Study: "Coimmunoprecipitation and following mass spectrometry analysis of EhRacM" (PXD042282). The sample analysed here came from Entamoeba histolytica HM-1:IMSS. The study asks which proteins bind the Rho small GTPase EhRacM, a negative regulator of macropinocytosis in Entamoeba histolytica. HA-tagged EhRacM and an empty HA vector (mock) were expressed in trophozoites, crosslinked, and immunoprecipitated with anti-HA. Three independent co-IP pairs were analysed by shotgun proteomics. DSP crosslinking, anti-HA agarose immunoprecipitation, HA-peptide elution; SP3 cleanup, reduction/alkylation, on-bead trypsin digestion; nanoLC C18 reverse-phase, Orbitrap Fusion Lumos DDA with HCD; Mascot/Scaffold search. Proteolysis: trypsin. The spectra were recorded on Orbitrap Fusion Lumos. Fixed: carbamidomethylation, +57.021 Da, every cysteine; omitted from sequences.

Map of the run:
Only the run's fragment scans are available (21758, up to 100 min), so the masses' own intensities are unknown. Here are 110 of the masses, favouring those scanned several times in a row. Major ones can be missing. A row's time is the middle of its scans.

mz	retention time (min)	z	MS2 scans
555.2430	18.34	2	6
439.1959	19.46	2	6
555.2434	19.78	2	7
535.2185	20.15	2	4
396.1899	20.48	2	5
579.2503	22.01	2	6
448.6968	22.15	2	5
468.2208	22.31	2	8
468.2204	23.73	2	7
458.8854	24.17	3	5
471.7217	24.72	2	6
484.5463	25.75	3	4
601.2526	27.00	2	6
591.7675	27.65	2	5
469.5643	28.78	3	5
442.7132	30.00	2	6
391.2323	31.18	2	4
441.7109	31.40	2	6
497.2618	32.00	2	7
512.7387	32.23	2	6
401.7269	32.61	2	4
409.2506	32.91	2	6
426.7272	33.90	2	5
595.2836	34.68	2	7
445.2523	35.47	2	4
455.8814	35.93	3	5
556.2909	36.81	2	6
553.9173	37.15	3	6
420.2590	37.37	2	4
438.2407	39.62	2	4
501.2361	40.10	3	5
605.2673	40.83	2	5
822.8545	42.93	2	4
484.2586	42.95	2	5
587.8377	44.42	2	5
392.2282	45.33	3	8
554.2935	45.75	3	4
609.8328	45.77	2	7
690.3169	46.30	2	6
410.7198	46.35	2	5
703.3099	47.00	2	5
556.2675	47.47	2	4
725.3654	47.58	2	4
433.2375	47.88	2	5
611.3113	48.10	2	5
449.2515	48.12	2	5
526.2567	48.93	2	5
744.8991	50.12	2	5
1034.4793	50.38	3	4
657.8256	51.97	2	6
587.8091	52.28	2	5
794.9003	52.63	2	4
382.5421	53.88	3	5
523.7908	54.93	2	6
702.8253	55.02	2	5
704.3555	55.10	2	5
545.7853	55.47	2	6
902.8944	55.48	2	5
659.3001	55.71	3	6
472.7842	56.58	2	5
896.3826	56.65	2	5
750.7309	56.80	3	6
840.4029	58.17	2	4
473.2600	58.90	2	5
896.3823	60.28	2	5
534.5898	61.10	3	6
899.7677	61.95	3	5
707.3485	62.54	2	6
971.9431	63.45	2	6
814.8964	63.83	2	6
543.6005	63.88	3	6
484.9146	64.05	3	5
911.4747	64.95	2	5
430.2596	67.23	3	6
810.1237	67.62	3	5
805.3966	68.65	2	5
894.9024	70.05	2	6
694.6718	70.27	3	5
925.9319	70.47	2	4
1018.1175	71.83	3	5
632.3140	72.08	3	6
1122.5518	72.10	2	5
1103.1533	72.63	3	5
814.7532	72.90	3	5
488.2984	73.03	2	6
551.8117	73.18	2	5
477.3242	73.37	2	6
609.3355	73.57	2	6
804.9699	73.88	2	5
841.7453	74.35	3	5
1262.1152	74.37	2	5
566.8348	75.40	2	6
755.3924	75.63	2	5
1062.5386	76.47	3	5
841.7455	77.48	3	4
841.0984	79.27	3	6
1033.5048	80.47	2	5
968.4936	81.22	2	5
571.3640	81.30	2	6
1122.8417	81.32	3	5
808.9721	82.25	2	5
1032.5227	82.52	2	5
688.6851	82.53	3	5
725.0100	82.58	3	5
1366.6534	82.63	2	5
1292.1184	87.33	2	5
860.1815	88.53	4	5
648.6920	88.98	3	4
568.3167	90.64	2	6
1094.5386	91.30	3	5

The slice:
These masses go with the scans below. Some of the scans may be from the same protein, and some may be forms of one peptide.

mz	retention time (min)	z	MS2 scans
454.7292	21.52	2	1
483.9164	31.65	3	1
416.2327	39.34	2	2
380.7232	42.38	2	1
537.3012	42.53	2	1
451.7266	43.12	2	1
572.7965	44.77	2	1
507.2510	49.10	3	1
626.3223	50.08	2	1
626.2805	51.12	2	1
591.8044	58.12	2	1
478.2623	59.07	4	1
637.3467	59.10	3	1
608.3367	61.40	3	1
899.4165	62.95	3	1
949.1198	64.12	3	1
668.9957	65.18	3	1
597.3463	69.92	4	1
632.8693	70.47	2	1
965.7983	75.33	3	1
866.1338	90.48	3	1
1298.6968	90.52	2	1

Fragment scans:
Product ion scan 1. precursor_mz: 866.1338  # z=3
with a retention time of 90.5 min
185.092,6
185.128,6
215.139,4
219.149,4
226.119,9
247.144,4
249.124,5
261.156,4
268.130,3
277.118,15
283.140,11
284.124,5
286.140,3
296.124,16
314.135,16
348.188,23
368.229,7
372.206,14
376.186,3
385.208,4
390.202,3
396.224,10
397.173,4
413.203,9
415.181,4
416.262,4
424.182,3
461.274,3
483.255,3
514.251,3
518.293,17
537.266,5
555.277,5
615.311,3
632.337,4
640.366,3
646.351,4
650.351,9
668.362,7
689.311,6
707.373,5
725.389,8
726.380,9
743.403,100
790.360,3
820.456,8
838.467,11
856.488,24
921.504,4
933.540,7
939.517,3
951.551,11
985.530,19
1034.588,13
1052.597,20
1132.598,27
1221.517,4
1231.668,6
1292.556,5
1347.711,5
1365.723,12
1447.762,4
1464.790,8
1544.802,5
Sequence: GPEGTLLGLLTPSEVFELPQGISNK - near certain
Protein: adenylyl-sulfate kinase (EHI_179080, C4LUW9)
Peaks accounted for: 185.09 = internal PS; 215.14 = internal TL; 219.15 = internal VF-CO; 226.12 = internal PQ; 247.14 = internal VF; 249.12 = internal FE-CO; 261.16 = y2; 268.13 = internal TPS-H2O; 277.12 = internal FE; 283.14 = internal PQG; 284.12 = b3; 286.14 = internal TPS; 296.12 = internal PSE-H2O; 314.14 = internal PSE; 348.19 = y3; 372.21 = y7^2; 376.19 = internal EVF; 390.20 = internal FEL; 396.22 = internal LPQG; 413.20 = internal PSEV; 415.18 = internal TPSE; 424.18 = b5-H2O; 461.27 = y4; 483.26 = internal PQGIS; 518.29 = y5; 537.27 = b6-H2O; 555.28 = b6; 640.37 = a7; 646.35 = y6; 650.35 = b7-H2O; 668.36 = b7; 689.31 = internal PSEVFE; 707.37 = b8-H2O; 725.39 = b8; 726.38 = y7-NH3; 743.40 = y7; 820.46 = b9-H2O; 838.47 = b9; 856.49 = y8; 933.54 = b10-H2O; 951.55 = b10; 985.53 = y9; 1034.59 = b11-H2O; 1052.60 = b11; 1132.60 = y10; 1231.67 = y11; 1347.71 = b14-H2O; 1365.72 = b14; 1464.79 = b15; 1544.80 = y14

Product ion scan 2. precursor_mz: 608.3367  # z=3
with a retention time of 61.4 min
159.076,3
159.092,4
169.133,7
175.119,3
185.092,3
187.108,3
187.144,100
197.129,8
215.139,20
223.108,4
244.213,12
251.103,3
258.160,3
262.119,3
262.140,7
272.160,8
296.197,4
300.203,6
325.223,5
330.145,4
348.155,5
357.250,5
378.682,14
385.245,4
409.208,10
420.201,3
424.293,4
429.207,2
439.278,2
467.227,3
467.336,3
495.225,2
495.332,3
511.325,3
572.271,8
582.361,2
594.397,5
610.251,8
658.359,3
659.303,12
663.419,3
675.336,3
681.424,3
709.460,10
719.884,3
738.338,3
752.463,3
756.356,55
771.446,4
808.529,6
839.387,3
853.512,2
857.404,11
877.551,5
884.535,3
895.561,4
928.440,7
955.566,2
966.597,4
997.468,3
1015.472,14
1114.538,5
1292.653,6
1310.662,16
Sequence: TIGIKPVVSATPSYFDK - near certain
Protein: adenylyl-sulfate kinase (EHI_179080, C4LUW9)
Peaks accounted for: 159.08 = internal SA; 185.09 = internal PS; 187.11 = internal VS; 187.14 = a2; 197.13 = b2-H2O; 215.14 = b2; 223.11 = internal SY-CO; 251.10 = internal SY; 262.14 = y2; 272.16 = b3; 296.20 = internal PVV; 325.22 = internal KPV; 330.15 = internal PSY-H2O; 348.16 = internal PSY; 357.25 = a4; 378.68 = y6^2; 385.25 = b4; 409.21 = y3; 420.20 = y7-H2O^2; 424.29 = internal KPVV; 429.21 = y7^2; 439.28 = b9-H2O^2; 495.23 = internal PSYF; 495.33 = b5-H2O; 572.27 = y4; 610.25 = internal PSYFD; 659.30 = y5; 709.46 = b7; 719.88 = y13^2; 756.36 = y6; 808.53 = b8; 839.39 = y7-H2O; 857.40 = y7; 877.55 = b9-H2O; 895.56 = b9; 928.44 = y8; 966.60 = b10; 997.47 = y9-H2O; 1015.47 = y9; 1114.54 = y10; 1292.65 = y12-H2O; 1310.66 = y12

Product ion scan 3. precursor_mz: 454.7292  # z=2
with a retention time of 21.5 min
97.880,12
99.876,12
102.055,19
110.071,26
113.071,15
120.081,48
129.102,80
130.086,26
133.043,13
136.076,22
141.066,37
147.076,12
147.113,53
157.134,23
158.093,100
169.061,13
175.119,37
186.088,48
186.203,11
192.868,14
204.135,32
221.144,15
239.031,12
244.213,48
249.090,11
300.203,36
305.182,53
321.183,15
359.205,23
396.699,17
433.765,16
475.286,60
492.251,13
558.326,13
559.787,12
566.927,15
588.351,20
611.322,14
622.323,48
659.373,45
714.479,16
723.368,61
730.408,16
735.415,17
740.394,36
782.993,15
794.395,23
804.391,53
Sequence: NATM[Oxidation]GITGK - near certain
Protein: adenylyl-sulfate kinase (EHI_179080, C4LUW9)
Peaks accounted for: 129.10 = y1-H2O; 130.09 = y1-NH3; 147.11 = y1; 158.09 = a2; 169.06 = b2-NH3; 186.09 = b2; 204.14 = y2; 305.18 = y3; 475.29 = y5; 558.33 = y6-CH4SO; 622.32 = y6; 659.37 = y7-CH4SO; 723.37 = y7; 730.41 = y8-CH4SO

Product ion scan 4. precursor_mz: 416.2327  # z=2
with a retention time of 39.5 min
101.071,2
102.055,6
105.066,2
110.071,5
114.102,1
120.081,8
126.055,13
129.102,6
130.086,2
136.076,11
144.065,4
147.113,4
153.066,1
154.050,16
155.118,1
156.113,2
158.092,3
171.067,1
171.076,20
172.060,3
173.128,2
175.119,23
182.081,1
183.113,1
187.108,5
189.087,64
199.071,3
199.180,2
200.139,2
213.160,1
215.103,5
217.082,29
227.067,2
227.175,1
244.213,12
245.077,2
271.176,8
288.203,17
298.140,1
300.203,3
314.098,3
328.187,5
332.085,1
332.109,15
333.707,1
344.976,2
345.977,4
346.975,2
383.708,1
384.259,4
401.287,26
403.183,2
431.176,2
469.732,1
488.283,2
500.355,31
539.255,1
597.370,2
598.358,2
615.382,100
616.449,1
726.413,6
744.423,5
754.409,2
Sequence: SEDVILR - near certain
Protein: adenylyl-sulfate kinase (EHI_179080, C4LUW9)
Peaks accounted for: 102.06 = Imm-E; 158.09 = y1-NH3; 175.12 = y1; 187.11 = internal DV-CO; 189.09 = a2; 199.07 = b2-H2O; 199.18 = internal IL-CO; 213.16 = internal VI; 215.10 = internal DV; 217.08 = b2; 227.07 = internal ED-H2O; 227.18 = internal IL; 245.08 = internal ED; 271.18 = y2-NH3; 288.20 = y2; 314.10 = b3-H2O; 328.19 = internal DVI; 332.11 = b3; 384.26 = y3-NH3; 401.29 = y3; 403.18 = a4; 431.18 = b4; 500.36 = y4; 597.37 = y5-H2O; 598.36 = y5-NH3; 615.38 = y5; 726.41 = y6-H2O; 744.42 = y6

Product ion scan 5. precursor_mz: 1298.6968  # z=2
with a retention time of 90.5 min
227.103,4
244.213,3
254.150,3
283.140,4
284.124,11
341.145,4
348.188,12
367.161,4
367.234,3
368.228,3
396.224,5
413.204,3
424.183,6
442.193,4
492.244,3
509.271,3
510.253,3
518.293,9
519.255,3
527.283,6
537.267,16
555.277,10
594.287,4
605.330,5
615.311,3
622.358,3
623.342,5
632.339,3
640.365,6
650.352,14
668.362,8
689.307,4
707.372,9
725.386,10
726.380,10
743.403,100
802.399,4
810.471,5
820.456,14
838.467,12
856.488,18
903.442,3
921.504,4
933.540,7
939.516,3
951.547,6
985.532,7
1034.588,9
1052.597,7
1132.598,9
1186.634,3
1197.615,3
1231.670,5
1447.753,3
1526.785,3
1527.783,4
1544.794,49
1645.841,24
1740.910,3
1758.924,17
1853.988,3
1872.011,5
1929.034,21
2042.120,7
Same neutral mass as scan 1, in a different charge state and at about the same time. Recurring here: that scan's y3, y5, y7, y8, y9, y10, y11 and y14.
Sequence: GPEGTLLGLLTPSEVFELPQGISNK - near certain
Protein: adenylyl-sulfate kinase (EHI_179080, C4LUW9)
Peaks accounted for: 227.10 = internal PE; 283.14 = internal PQG; 284.12 = b3; 341.15 = b4; 348.19 = y3; 396.22 = internal LPQG; 413.20 = internal PSEV; 424.18 = b5-H2O; 442.19 = b5; 518.29 = y5; 527.28 = a6; 537.27 = b6-H2O; 555.28 = b6; 640.37 = a7; 650.35 = b7-H2O; 668.36 = b7; 707.37 = b8-H2O; 725.39 = b8; 726.38 = y7-NH3; 743.40 = y7; 810.47 = a9; 820.46 = b9-H2O; 838.47 = b9; 856.49 = y8; 933.54 = b10-H2O; 951.55 = b10; 985.53 = y9; 1034.59 = b11-H2O; 1052.60 = b11; 1132.60 = y10; 1231.67 = y11; 1447.75 = y13; 1526.79 = y14-H2O; 1527.78 = y14-H2O M+1; 1544.79 = y14; 1645.84 = y15; 1740.91 = b17; 1758.92 = y16; 1853.99 = b18; 1872.01 = y17; 1929.03 = y18; 2042.12 = y19

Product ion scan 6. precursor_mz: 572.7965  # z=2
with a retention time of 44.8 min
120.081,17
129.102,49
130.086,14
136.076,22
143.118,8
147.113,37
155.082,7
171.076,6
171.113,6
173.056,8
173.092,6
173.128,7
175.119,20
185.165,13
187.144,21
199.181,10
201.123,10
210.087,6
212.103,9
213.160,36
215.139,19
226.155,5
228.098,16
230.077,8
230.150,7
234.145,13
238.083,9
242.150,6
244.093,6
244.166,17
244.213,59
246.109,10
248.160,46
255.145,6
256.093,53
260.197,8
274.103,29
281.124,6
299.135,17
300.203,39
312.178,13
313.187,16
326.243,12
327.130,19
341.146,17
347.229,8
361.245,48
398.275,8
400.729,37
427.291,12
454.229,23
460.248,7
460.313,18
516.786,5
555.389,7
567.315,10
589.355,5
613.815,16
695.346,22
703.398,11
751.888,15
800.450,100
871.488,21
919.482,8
Sequence: DGTAPNELLSK - near certain
Protein: adenylyl-sulfate kinase (EHI_179080, C4LUW9)
Peaks accounted for: 129.10 = y1-H2O; 130.09 = y1-NH3; 147.11 = y1; 173.06 = b2; 234.15 = y2; 246.11 = a3; 256.09 = b3-H2O; 274.10 = b3; 327.13 = b4-H2O; 341.15 = internal PNE; 347.23 = y3; 400.73 = y7^2; 454.23 = internal PNEL; 460.31 = y4; 567.32 = internal PNELL; 589.36 = y5; 703.40 = y6; 800.45 = y7; 871.49 = y8

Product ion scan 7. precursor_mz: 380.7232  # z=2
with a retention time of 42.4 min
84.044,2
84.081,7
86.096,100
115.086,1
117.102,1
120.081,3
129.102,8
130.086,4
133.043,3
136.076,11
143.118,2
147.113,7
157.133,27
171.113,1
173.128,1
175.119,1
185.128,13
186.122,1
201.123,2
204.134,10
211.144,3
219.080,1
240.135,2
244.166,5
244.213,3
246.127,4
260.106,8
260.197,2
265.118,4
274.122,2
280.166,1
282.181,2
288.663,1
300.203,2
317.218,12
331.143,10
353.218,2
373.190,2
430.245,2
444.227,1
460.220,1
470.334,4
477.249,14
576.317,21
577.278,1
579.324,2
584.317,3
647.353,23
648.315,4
Sequence: LAVCIGK - near certain
Protein: Uncharacterized protein (EHI_047800, C4M7X1)
Peaks accounted for: 84.08 = Imm-K-NH3; 86.10 = Imm-L/I; 129.10 = y1-H2O; 130.09 = y1-NH3; 133.04 = Imm-C(cam); 143.12 = internal AV-CO; 147.11 = y1; 157.13 = a2; 171.11 = internal AV; 185.13 = b2; 186.12 = y2-H2O; 204.13 = y2; 246.13 = internal CI-CO; 260.11 = internal VC; 274.12 = internal CI; 288.66 = y5^2; 317.22 = y3; 331.14 = internal AVC; 373.19 = internal VCI; 444.23 = b4; 460.22 = y4-NH3; 477.25 = y4; 576.32 = y5; 647.35 = y6

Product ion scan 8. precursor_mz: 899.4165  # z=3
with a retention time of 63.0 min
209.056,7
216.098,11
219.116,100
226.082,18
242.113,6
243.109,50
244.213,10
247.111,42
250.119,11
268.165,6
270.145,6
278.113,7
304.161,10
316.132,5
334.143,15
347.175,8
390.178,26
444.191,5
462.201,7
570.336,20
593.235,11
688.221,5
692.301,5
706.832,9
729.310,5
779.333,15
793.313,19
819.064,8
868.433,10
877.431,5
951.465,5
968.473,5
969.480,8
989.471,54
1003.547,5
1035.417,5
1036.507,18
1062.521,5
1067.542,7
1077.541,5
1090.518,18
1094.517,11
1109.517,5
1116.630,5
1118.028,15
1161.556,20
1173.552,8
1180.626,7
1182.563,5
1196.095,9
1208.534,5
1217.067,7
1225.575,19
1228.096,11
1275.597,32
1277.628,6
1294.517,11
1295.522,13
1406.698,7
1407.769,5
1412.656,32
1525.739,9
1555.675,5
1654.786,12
Sequence: M[Oxidation]VSQYGNFVEIHNATPISVCEER - near certain
Protein: adenylyl-sulfate kinase (EHI_179080, C4LUW9)
Peaks accounted for: 216.10 = internal SQ; 219.12 = a2; 247.11 = b2; 270.15 = b3-CH4SO; 304.16 = y2; 316.13 = b3-H2O; 334.14 = b3; 444.19 = b4-H2O; 462.20 = b4; 593.24 = y4; 692.30 = y5; 706.83 = y12^2; 779.33 = y6; 868.43 = y15-H2O^2; 877.43 = y15^2; 989.47 = y8; 1090.52 = y9; 1109.52 = y19-NH3^2; 1118.03 = y19^2; 1161.56 = y10; 1173.55 = y20-NH3^2; 1217.07 = y21-NH3^2; 1225.58 = y21^2; 1275.60 = y11; 1412.66 = y12; 1525.74 = y13; 1654.79 = y14
Apparently also in the isolation window: NQPAVGCEDFTAQVIVM[Oxidation]NHPGQIR [z=3] - 243.11 = b2; 570.34 = y5; 968.47 = y8; 1067.54 = y9; 1180.63 = y10

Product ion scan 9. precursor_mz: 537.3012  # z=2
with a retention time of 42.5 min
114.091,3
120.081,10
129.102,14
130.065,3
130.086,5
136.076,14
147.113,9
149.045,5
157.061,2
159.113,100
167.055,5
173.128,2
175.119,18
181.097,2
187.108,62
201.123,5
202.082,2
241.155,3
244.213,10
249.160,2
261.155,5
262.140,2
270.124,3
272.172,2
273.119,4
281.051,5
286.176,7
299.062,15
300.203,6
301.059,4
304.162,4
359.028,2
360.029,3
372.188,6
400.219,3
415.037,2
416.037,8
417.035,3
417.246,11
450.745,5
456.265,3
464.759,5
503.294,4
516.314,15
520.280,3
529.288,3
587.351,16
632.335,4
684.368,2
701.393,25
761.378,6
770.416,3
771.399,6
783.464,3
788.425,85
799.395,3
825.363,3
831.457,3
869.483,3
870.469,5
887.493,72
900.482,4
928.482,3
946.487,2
Sequence: SVVSNAVIER - near certain
Protein: adenylyl-sulfate kinase (EHI_179080, C4LUW9)
Peaks accounted for: 159.11 = a2; 175.12 = y1; 187.11 = b2; 202.08 = internal SN; 273.12 = internal SNA; 286.18 = b3; 304.16 = y2; 372.19 = internal VSNA; 400.22 = y3-NH3; 417.25 = y3; 516.31 = y4; 587.35 = y5; 684.37 = y6-NH3; 701.39 = y6; 770.42 = y7-H2O; 771.40 = y7-NH3; 788.43 = y7; 869.48 = y8-H2O; 870.47 = y8-NH3; 887.49 = y8

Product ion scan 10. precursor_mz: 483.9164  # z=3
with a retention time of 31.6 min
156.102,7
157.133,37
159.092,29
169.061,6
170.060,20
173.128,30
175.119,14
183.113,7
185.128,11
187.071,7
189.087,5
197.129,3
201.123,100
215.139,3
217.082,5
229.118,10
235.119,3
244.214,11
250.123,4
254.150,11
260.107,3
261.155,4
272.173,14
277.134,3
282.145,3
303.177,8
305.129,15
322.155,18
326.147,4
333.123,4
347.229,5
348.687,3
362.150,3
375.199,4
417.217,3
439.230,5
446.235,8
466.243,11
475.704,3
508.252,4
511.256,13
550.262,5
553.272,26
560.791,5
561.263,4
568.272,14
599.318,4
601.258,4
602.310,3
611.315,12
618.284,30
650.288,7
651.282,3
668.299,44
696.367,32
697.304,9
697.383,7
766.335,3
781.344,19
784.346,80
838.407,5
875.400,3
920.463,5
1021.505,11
Sequence: DITVTSHPHDSIK - near certain
Protein: adenylyl-sulfate kinase (EHI_179080, C4LUW9)
Peaks accounted for: 201.12 = a2; 229.12 = b2; 326.15 = internal TSH; 347.23 = y3; 348.69 = y6^2; 417.22 = y7^2; 511.26 = y9^2; 550.26 = internal PHDSI; 560.79 = y10^2; 599.32 = y5; 602.31 = y11-H2O^2; 611.32 = y11^2; 696.37 = y6; 920.46 = y8; 1021.51 = y9
Apparently also in the isolation window: WYGDANNK [z=2] - 261.16 = y2; 375.20 = y3; 446.24 = y4; 561.26 = y5; 618.28 = y6; 781.34 = y7

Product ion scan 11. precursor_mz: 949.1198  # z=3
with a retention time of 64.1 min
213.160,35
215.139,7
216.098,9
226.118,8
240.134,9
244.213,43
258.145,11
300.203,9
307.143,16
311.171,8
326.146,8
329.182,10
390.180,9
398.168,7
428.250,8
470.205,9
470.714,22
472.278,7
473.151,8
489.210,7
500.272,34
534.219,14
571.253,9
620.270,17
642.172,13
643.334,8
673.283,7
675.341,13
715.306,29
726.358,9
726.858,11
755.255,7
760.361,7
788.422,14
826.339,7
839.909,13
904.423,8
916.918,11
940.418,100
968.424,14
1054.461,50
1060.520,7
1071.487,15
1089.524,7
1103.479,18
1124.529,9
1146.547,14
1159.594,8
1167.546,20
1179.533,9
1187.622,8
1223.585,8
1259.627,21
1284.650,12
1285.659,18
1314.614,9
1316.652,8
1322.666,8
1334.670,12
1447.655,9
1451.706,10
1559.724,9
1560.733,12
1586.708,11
Sequence: KEEIPNNYTGIGTNFINPQGSTYCK - near certain
Protein: Uncharacterized protein (EHI_047800, C4M7X1)
Peaks accounted for: 216.10 = internal TN; 226.12 = internal PQ; 240.13 = b2-H2O; 258.15 = b2; 307.14 = y2; 326.15 = internal PNN; 329.18 = internal TGIG; 470.21 = y3; 470.71 = y8^2; 472.28 = a4; 489.21 = internal PNNY; 500.27 = b4; 571.25 = y4; 715.31 = y6; 826.34 = y7-NH3; 839.91 = b15^2; 940.42 = y8; 1054.46 = y9; 1089.52 = b9; 1146.55 = b10; 1167.55 = y10; 1259.63 = b11; 1314.61 = y11; 1316.65 = b12

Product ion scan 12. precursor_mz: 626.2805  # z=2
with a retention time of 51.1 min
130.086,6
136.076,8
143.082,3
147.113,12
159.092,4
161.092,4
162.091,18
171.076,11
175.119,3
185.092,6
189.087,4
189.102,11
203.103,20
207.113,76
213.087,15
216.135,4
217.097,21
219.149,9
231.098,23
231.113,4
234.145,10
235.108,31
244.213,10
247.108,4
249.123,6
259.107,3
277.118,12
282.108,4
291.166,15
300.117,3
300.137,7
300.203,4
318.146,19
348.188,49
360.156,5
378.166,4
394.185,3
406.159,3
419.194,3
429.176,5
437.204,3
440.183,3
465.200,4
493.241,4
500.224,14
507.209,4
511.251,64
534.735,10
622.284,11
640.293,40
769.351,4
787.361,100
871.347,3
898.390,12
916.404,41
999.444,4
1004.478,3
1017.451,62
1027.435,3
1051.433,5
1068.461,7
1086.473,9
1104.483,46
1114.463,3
Sequence: FSTEFEYGGSK - near certain
Protein: Uncharacterized protein (EHI_047800, C4M7X1)
Peaks accounted for: 130.09 = y1-NH3; 136.08 = Imm-Y; 147.11 = y1; 161.09 = internal ST-CO; 171.08 = internal ST-H2O; 189.09 = internal ST; 203.10 = internal TE-CO; 207.11 = a2; 213.09 = internal TE-H2O; 216.14 = y2-H2O; 217.10 = b2-H2O; 231.10 = internal TE; 234.15 = y2; 235.11 = b2; 249.12 = internal EF-CO; 259.11 = internal EF-H2O; 277.12 = internal EF; 291.17 = y3; 318.15 = b3-H2O; 348.19 = y4; 360.16 = internal TEF-H2O; 378.17 = internal TEF; 394.19 = y7^2; 406.16 = internal EFE; 437.20 = a4; 440.18 = internal FEY; 465.20 = b4; 493.24 = y5-H2O; 500.22 = y9-H2O^2; 507.21 = internal TEFE; 511.25 = y5; 622.28 = y6-H2O; 640.29 = y6; 769.35 = y7-H2O; 787.36 = y7; 898.39 = y8-H2O; 916.40 = y8; 999.44 = y9-H2O; 1017.45 = y9; 1086.47 = y10-H2O; 1104.48 = y10

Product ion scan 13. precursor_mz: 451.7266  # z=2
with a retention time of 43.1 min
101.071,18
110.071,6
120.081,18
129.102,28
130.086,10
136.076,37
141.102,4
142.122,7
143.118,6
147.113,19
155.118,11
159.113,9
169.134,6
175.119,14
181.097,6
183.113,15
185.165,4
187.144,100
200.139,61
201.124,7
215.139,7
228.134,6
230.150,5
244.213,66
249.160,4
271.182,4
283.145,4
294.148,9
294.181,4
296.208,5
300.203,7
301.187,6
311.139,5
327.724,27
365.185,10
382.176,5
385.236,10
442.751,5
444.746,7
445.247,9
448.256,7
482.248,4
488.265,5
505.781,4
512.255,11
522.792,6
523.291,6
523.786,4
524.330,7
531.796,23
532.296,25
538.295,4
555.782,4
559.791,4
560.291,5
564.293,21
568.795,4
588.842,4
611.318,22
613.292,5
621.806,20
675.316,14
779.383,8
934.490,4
Sequence: NIYFAM[Oxidation]K - near certain
Protein: Uncharacterized protein (EHI_047800, C4M7X1)
Peaks accounted for: 120.08 = Imm-F; 129.10 = y1-H2O; 130.09 = y1-NH3; 136.08 = Imm-Y; 147.11 = y1; 200.14 = a2; 228.13 = b2; 230.15 = y2-CH4SO; 294.15 = y2; 301.19 = y3-CH4SO; 365.19 = y3; 382.18 = internal YFA; 448.26 = y4-CH4SO; 512.26 = y4; 611.32 = y5-CH4SO; 675.32 = y5

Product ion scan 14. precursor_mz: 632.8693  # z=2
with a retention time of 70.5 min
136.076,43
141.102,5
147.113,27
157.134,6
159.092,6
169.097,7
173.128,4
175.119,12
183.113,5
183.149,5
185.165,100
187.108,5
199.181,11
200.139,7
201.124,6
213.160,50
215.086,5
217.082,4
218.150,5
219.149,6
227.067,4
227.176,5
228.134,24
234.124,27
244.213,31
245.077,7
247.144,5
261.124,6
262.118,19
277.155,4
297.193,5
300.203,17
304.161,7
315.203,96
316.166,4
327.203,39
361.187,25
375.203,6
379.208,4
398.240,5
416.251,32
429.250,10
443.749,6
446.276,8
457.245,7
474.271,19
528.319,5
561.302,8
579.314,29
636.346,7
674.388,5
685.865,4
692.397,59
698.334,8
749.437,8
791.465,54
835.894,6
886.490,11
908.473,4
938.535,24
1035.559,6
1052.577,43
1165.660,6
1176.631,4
Sequence: VLNFVIYTPAK - near certain
Protein: Uncharacterized protein (EHI_047800, C4M7X1)
Peaks accounted for: 136.08 = Imm-Y; 141.10 = internal PA-CO; 147.11 = y1; 169.10 = internal PA; 185.17 = a2; 200.14 = y2-H2O; 201.12 = y2-NH3; 213.16 = b2; 218.15 = y2; 219.15 = internal FV-CO; 228.13 = internal LN; 234.12 = internal NF-CO; 247.14 = internal FV; 262.12 = internal NF; 277.16 = internal IY; 297.19 = y3-H2O; 315.20 = y3; 327.20 = b3; 361.19 = internal NFV; 375.20 = internal LNF; 398.24 = y4-H2O; 416.25 = y4; 446.28 = a4; 457.25 = b4-NH3; 474.27 = b4; 561.30 = y5-H2O; 579.31 = y5; 674.39 = y6-H2O; 692.40 = y6; 791.47 = y7; 938.54 = y8; 1035.56 = y9-NH3; 1052.58 = y9; 1165.66 = y10

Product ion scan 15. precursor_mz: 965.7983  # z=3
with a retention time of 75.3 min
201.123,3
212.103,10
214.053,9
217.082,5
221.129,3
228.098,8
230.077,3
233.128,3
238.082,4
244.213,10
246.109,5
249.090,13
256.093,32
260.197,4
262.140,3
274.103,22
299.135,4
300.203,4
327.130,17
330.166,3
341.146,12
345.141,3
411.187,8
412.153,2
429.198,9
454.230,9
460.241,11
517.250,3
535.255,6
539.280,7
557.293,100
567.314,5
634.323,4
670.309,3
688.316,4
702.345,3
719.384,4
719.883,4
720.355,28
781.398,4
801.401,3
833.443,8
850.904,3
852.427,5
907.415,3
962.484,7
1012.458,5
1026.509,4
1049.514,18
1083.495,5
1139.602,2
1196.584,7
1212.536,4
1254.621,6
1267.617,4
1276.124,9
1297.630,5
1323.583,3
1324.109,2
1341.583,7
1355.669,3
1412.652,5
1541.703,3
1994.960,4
Sequence: DGTAPNELLSKEDLDTFSEIYPPTDK - very likely
Protein: adenylyl-sulfate kinase (EHI_179080, C4LUW9)
Peaks accounted for: 201.12 = internal LS; 212.10 = internal PN; 217.08 = internal DT; 246.11 = a3; 256.09 = b3-H2O; 262.14 = y2; 274.10 = b3; 327.13 = b4-H2O; 330.17 = internal LDT; 341.15 = internal PNE; 345.14 = b4; 411.19 = internal PPTD; 454.23 = internal PNEL; 460.24 = y4; 539.28 = y5-H2O; 557.29 = y5; 567.31 = internal PNELL; 702.35 = y6-H2O; 720.36 = y6; 833.44 = y7; 962.48 = y8; 1049.51 = y9; 1196.58 = y10; 1267.62 = y22-NH3^2; 1276.12 = y22^2; 1297.63 = y11; 1412.65 = y12
Apparently also in the isolation window: TM[Oxidation]YENVDDKLQTVEEACAFVCDIK [z=3] - 249.09 = b2; 260.20 = y2; 412.15 = b3; 535.26 = y4; 634.32 = y5; 852.43 = y7; 1012.46 = y8; 1083.50 = y9; 1212.54 = y10; 1341.58 = y11; 1541.70 = y13

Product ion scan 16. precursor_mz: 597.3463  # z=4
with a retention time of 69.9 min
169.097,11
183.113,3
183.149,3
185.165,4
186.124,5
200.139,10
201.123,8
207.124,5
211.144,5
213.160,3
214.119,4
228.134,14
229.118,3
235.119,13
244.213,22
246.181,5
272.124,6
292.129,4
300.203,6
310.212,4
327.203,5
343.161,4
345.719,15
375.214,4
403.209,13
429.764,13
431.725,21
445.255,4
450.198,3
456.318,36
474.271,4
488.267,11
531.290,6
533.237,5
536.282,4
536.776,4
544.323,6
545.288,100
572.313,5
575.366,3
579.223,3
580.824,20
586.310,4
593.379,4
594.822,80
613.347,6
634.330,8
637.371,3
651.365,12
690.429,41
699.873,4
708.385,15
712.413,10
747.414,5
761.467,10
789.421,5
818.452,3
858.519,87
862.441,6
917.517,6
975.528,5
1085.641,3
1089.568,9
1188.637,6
Sequence: DGVKPHIDINVLNIPAPHPLVK - near certain
Protein: adenylyl-sulfate kinase (EHI_179080, C4LUW9)
Peaks accounted for: 169.10 = internal PA; 183.15 = internal IP-CO; 185.17 = internal VL-CO; 186.12 = internal NV-CO; 200.14 = internal IN-CO; 201.12 = internal ID-CO; 207.12 = internal PH-CO; 211.14 = internal IP; 213.16 = internal VL; 214.12 = internal NV; 228.13 = internal IN; 229.12 = internal ID; 235.12 = internal PH; 246.18 = y2; 272.12 = b3; 310.21 = internal PLV; 327.20 = internal INV; 343.16 = internal DIN; 345.72 = y6^2; 403.21 = internal PAPH; 429.76 = y8^2; 431.73 = b8^2; 445.26 = internal PHPL; 456.32 = y4; 488.27 = b9^2; 536.28 = b10-H2O^2; 536.78 = b10-NH3^2; 544.32 = internal PHPLV; 545.29 = b10^2; 586.31 = b11-NH3^2; 593.38 = y5; 594.82 = b11^2; 613.35 = internal PAPHPL; 634.33 = b6; 651.37 = b12^2; 690.43 = y6; 699.87 = b13-NH3^2; 708.39 = b13^2; 747.41 = b7; 761.47 = y7; 858.52 = y8; 862.44 = b8; 975.53 = b9; 1085.64 = y10; 1089.57 = b10; 1188.64 = b11

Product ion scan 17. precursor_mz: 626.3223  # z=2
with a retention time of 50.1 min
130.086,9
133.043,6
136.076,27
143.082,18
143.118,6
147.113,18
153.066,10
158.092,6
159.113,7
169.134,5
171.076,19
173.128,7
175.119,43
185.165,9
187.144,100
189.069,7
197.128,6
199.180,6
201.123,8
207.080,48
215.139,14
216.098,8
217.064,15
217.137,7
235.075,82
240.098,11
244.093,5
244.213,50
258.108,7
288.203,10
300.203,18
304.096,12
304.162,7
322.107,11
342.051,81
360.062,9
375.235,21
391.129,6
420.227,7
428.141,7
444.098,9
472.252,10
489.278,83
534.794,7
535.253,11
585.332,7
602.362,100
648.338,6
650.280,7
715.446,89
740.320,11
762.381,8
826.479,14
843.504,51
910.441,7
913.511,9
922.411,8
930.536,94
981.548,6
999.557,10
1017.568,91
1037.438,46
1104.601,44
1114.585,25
Sequence: M[Oxidation]SSSQLINSIR - near certain
Protein: adenylyl-sulfate kinase (EHI_179080, C4LUW9)
Peaks accounted for: 158.09 = y1-NH3; 171.08 = b2-CH4SO; 173.13 = internal SI-CO; 175.12 = y1; 201.12 = internal SI; 207.08 = a2; 216.10 = internal SQ; 217.06 = b2-H2O; 235.08 = b2; 258.11 = b3-CH4SO; 288.20 = y2; 304.10 = b3-H2O; 322.11 = b3; 375.24 = y3; 391.13 = b4-H2O; 472.25 = y4-NH3; 489.28 = y4; 585.33 = y5-NH3; 602.36 = y5; 650.28 = b6; 715.45 = y6; 826.48 = y7-NH3; 843.50 = y7; 913.51 = y8-NH3; 930.54 = y8; 999.56 = y9-H2O; 1017.57 = y9; 1104.60 = y10

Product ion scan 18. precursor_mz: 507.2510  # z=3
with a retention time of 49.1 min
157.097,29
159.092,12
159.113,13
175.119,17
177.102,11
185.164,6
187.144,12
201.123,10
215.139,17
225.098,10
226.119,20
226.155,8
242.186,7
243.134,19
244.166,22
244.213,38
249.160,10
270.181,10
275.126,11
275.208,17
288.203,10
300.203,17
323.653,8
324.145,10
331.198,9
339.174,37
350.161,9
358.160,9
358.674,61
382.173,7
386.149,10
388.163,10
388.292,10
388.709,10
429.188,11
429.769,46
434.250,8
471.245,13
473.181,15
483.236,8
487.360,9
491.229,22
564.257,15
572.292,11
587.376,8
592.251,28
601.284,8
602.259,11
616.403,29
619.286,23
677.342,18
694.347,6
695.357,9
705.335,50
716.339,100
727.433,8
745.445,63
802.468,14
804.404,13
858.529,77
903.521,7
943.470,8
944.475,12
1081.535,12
Sequence: GFSHYLVPQCSPK - near certain
Protein: adenylyl-sulfate kinase (EHI_179080, C4LUW9)
Peaks accounted for: 157.10 = y3-H2O^2; 177.10 = a2; 226.16 = y2-H2O; 244.17 = y2; 331.20 = y3; 350.16 = y6-NH3^2; 358.67 = y6^2; 386.15 = internal PQC; 388.16 = internal SHY; 429.19 = b4; 473.18 = internal PQCS; 491.23 = y4; 564.26 = a5; 592.25 = b5; 602.26 = y5-NH3; 619.29 = y5; 677.34 = a6; 705.34 = b6; 716.34 = y6; 804.40 = b7

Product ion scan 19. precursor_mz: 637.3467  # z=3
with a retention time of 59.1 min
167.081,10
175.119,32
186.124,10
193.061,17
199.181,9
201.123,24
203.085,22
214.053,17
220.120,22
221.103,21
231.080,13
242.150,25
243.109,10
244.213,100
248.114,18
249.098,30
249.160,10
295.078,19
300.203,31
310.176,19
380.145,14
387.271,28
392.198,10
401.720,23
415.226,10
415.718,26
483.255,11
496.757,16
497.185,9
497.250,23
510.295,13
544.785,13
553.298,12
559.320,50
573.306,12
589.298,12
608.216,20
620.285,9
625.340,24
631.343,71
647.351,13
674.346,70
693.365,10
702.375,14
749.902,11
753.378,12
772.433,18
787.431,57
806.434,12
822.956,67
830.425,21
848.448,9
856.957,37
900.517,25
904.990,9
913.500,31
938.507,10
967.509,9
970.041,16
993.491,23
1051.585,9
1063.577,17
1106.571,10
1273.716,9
Sequence: QHTNRPIYLLDGDIVR - near certain
Protein: adenylyl-sulfate kinase (EHI_179080, C4LUW9)
Peaks accounted for: 175.12 = y1; 248.11 = b2-H2O; 249.10 = b2-NH3; 387.27 = y3; 415.23 = b7-H2O^2; 415.72 = b7-NH3^2; 496.76 = b8-H2O^2; 497.25 = b8-NH3^2; 553.30 = b9-H2O^2; 559.32 = y5; 620.29 = b5-NH3; 631.34 = precursor-H2O^3; 674.35 = y6; 753.38 = b13-H2O^2; 772.43 = y13^2; 787.43 = y7; 822.96 = y14^2; 830.43 = b7-NH3; 900.52 = y8; 993.49 = b8-NH3; 1063.58 = y9; 1106.57 = b9-NH3; 1273.72 = y11

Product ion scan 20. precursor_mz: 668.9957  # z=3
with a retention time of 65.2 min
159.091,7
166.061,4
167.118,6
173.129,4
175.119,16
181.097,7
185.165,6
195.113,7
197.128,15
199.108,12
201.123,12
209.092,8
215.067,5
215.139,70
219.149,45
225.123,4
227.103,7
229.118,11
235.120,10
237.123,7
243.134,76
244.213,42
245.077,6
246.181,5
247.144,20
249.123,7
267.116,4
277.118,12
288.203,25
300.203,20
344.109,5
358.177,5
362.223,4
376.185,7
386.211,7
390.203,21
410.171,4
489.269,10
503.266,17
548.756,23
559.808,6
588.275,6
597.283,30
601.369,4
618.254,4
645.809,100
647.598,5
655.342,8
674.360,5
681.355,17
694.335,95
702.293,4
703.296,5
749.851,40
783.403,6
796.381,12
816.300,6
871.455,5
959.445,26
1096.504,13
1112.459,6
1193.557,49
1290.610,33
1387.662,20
Sequence: LEFVEPPPHYDYTELR - near certain
Protein: adenylyl-sulfate kinase (EHI_179080, C4LUW9)
Peaks accounted for: 167.12 = internal PP-CO; 175.12 = y1; 195.11 = internal PP; 199.11 = internal EP-CO; 201.12 = internal VE-CO; 209.09 = internal EP-H2O; 215.14 = a2; 219.15 = internal FV-CO; 225.12 = b2-H2O; 227.10 = internal EP; 229.12 = internal VE; 235.12 = internal PH; 243.13 = b2; 247.14 = internal FV; 249.12 = internal EF-CO; 277.12 = internal EF; 288.20 = y2; 358.18 = internal EFV-H2O; 376.19 = internal EFV; 390.20 = b3; 489.27 = b4; 548.76 = y8^2; 588.28 = y9-H2O^2; 597.28 = y9^2; 645.81 = y10^2; 681.36 = y5; 694.34 = y11^2; 749.85 = y12-H2O^2; 796.38 = y6; 959.45 = y7; 1096.50 = y8; 1193.56 = y9; 1290.61 = y10; 1387.66 = y11

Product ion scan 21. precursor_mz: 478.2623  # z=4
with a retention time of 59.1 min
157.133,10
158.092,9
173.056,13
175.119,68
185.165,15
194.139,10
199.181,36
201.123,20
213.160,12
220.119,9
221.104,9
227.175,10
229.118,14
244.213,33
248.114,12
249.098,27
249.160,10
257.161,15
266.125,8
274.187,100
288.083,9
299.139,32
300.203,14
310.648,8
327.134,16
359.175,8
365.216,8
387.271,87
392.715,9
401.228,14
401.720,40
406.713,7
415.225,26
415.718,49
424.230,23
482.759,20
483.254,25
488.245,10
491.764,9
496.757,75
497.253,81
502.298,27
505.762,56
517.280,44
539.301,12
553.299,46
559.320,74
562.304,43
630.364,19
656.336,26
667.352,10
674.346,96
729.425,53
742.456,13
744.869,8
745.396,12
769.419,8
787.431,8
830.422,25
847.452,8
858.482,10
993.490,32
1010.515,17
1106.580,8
The same neutral mass as scan 19, at another charge and at about the same time. The peaks in common include that scan's y1, y3, y5, y6 and y7.
Sequence: QHTNRPIYLLDGDIVR - near certain
Protein: adenylyl-sulfate kinase (EHI_179080, C4LUW9)
Peaks accounted for: 158.09 = y1-NH3; 173.06 = internal DG; 175.12 = y1; 185.17 = internal IV-CO; 194.14 = y3^2; 199.18 = internal LL-CO; 201.12 = internal LD-CO; 213.16 = internal IV; 227.18 = internal LL; 229.12 = internal LD; 248.11 = b2-H2O; 249.10 = b2-NH3; 257.16 = y2-NH3; 266.13 = b2; 274.19 = y2; 288.08 = internal DGD; 310.65 = b5-NH3^2; 359.18 = b6-NH3^2; 387.27 = y3; 415.23 = b7-H2O^2; 415.72 = b7-NH3^2; 424.23 = b7^2; 496.76 = b8-H2O^2; 497.25 = b8-NH3^2; 502.30 = y4; 505.76 = b8^2; 553.30 = b9-H2O^2; 559.32 = y5; 562.30 = b9^2; 656.34 = y6-H2O; 667.35 = b11-H2O^2; 674.35 = y6; 769.42 = y7-H2O; 787.43 = y7; 830.42 = b7-NH3; 847.45 = b7; 993.49 = b8-NH3; 1010.52 = b8; 1106.58 = b9-NH3

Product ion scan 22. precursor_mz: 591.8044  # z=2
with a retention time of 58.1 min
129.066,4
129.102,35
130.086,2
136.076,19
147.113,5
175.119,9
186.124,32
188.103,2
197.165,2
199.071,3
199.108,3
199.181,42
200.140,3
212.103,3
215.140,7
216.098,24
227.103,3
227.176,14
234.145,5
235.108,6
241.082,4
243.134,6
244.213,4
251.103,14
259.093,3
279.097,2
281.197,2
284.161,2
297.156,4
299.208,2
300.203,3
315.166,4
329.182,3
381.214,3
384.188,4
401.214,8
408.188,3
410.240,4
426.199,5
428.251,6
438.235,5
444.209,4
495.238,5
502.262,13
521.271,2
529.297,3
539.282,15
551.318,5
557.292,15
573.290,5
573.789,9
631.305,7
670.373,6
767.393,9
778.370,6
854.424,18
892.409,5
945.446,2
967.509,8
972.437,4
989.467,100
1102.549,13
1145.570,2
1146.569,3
Sequence: TNLSSELGFSK - near certain
Protein: adenylyl-sulfate kinase (EHI_179080, C4LUW9)
Peaks accounted for: 129.10 = y1-H2O; 130.09 = y1-NH3; 147.11 = y1; 188.10 = a2; 199.07 = b2-NH3; 216.10 = b2; 234.15 = y2; 329.18 = b3; 381.21 = y3; 438.24 = y4; 551.32 = y5; 767.39 = y7; 854.42 = y8; 967.51 = y9
Apparently also in the isolation window: ILEEGKIPNFETPER [z=3] - 175.12 = y1; 227.18 = b2; 401.21 = y3; 502.26 = y4; 631.31 = y5; 670.37 = b6; 778.37 = y6; 989.47 = y8; 1102.55 = y9

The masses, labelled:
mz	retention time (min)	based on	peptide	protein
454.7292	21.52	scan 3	NATM[Oxidation]GITGK	adenylyl-sulfate kinase (C4LUW9)
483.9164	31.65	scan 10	DITVTSHPHDSIK	adenylyl-sulfate kinase (C4LUW9)
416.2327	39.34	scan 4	SEDVILR	adenylyl-sulfate kinase (C4LUW9)
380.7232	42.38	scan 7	LAVCIGK	Uncharacterized protein (C4M7X1)
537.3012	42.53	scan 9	SVVSNAVIER	adenylyl-sulfate kinase (C4LUW9)
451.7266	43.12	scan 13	NIYFAM[Oxidation]K	Uncharacterized protein (C4M7X1)
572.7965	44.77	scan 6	DGTAPNELLSK	adenylyl-sulfate kinase (C4LUW9)
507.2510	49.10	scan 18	GFSHYLVPQCSPK	adenylyl-sulfate kinase (C4LUW9)
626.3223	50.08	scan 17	M[Oxidation]SSSQLINSIR	adenylyl-sulfate kinase (C4LUW9)
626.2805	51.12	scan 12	FSTEFEYGGSK	Uncharacterized protein (C4M7X1)
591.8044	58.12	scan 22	TNLSSELGFSK	adenylyl-sulfate kinase (C4LUW9)
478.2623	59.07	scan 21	QHTNRPIYLLDGDIVR	adenylyl-sulfate kinase (C4LUW9)
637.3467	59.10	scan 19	QHTNRPIYLLDGDIVR	adenylyl-sulfate kinase (C4LUW9)
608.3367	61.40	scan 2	TIGIKPVVSATPSYFDK	adenylyl-sulfate kinase (C4LUW9)
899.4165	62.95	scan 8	M[Oxidation]VSQYGNFVEIHNATPISVCEER	adenylyl-sulfate kinase (C4LUW9)
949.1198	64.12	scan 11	KEEIPNNYTGIGTNFINPQGSTYCK	Uncharacterized protein (C4M7X1)
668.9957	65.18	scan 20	LEFVEPPPHYDYTELR	adenylyl-sulfate kinase (C4LUW9)
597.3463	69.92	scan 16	DGVKPHIDINVLNIPAPHPLVK	adenylyl-sulfate kinase (C4LUW9)
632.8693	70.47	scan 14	VLNFVIYTPAK	Uncharacterized protein (C4M7X1)
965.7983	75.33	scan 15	DGTAPNELLSKEDLDTFSEIYPPTDK	adenylyl-sulfate kinase (C4LUW9)
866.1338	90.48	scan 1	GPEGTLLGLLTPSEVFELPQGISNK	adenylyl-sulfate kinase (C4LUW9)
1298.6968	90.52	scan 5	GPEGTLLGLLTPSEVFELPQGISNK	adenylyl-sulfate kinase (C4LUW9)

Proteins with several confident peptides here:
- Scans 1, 2, 3, 4, 5, 6, 8, 9, 10, 15, 16, 17, 18, 19, 20, 21 and 22: 15 peptides of adenylyl-sulfate kinase (EHI_179080, C4LUW9). These scans cover residues 88-112, 115-139, 171-192, 200-219, 227-239, 247-300, 316-325, 328-354 and 396-418 of its 477 residues.
- Scans 7, 11, 12, 13 and 14: 5 peptides of Uncharacterized protein (EHI_047800, C4M7X1). These scans cover residues 82-113, 186-196, 201-211 and 215-221 of its 304 residues.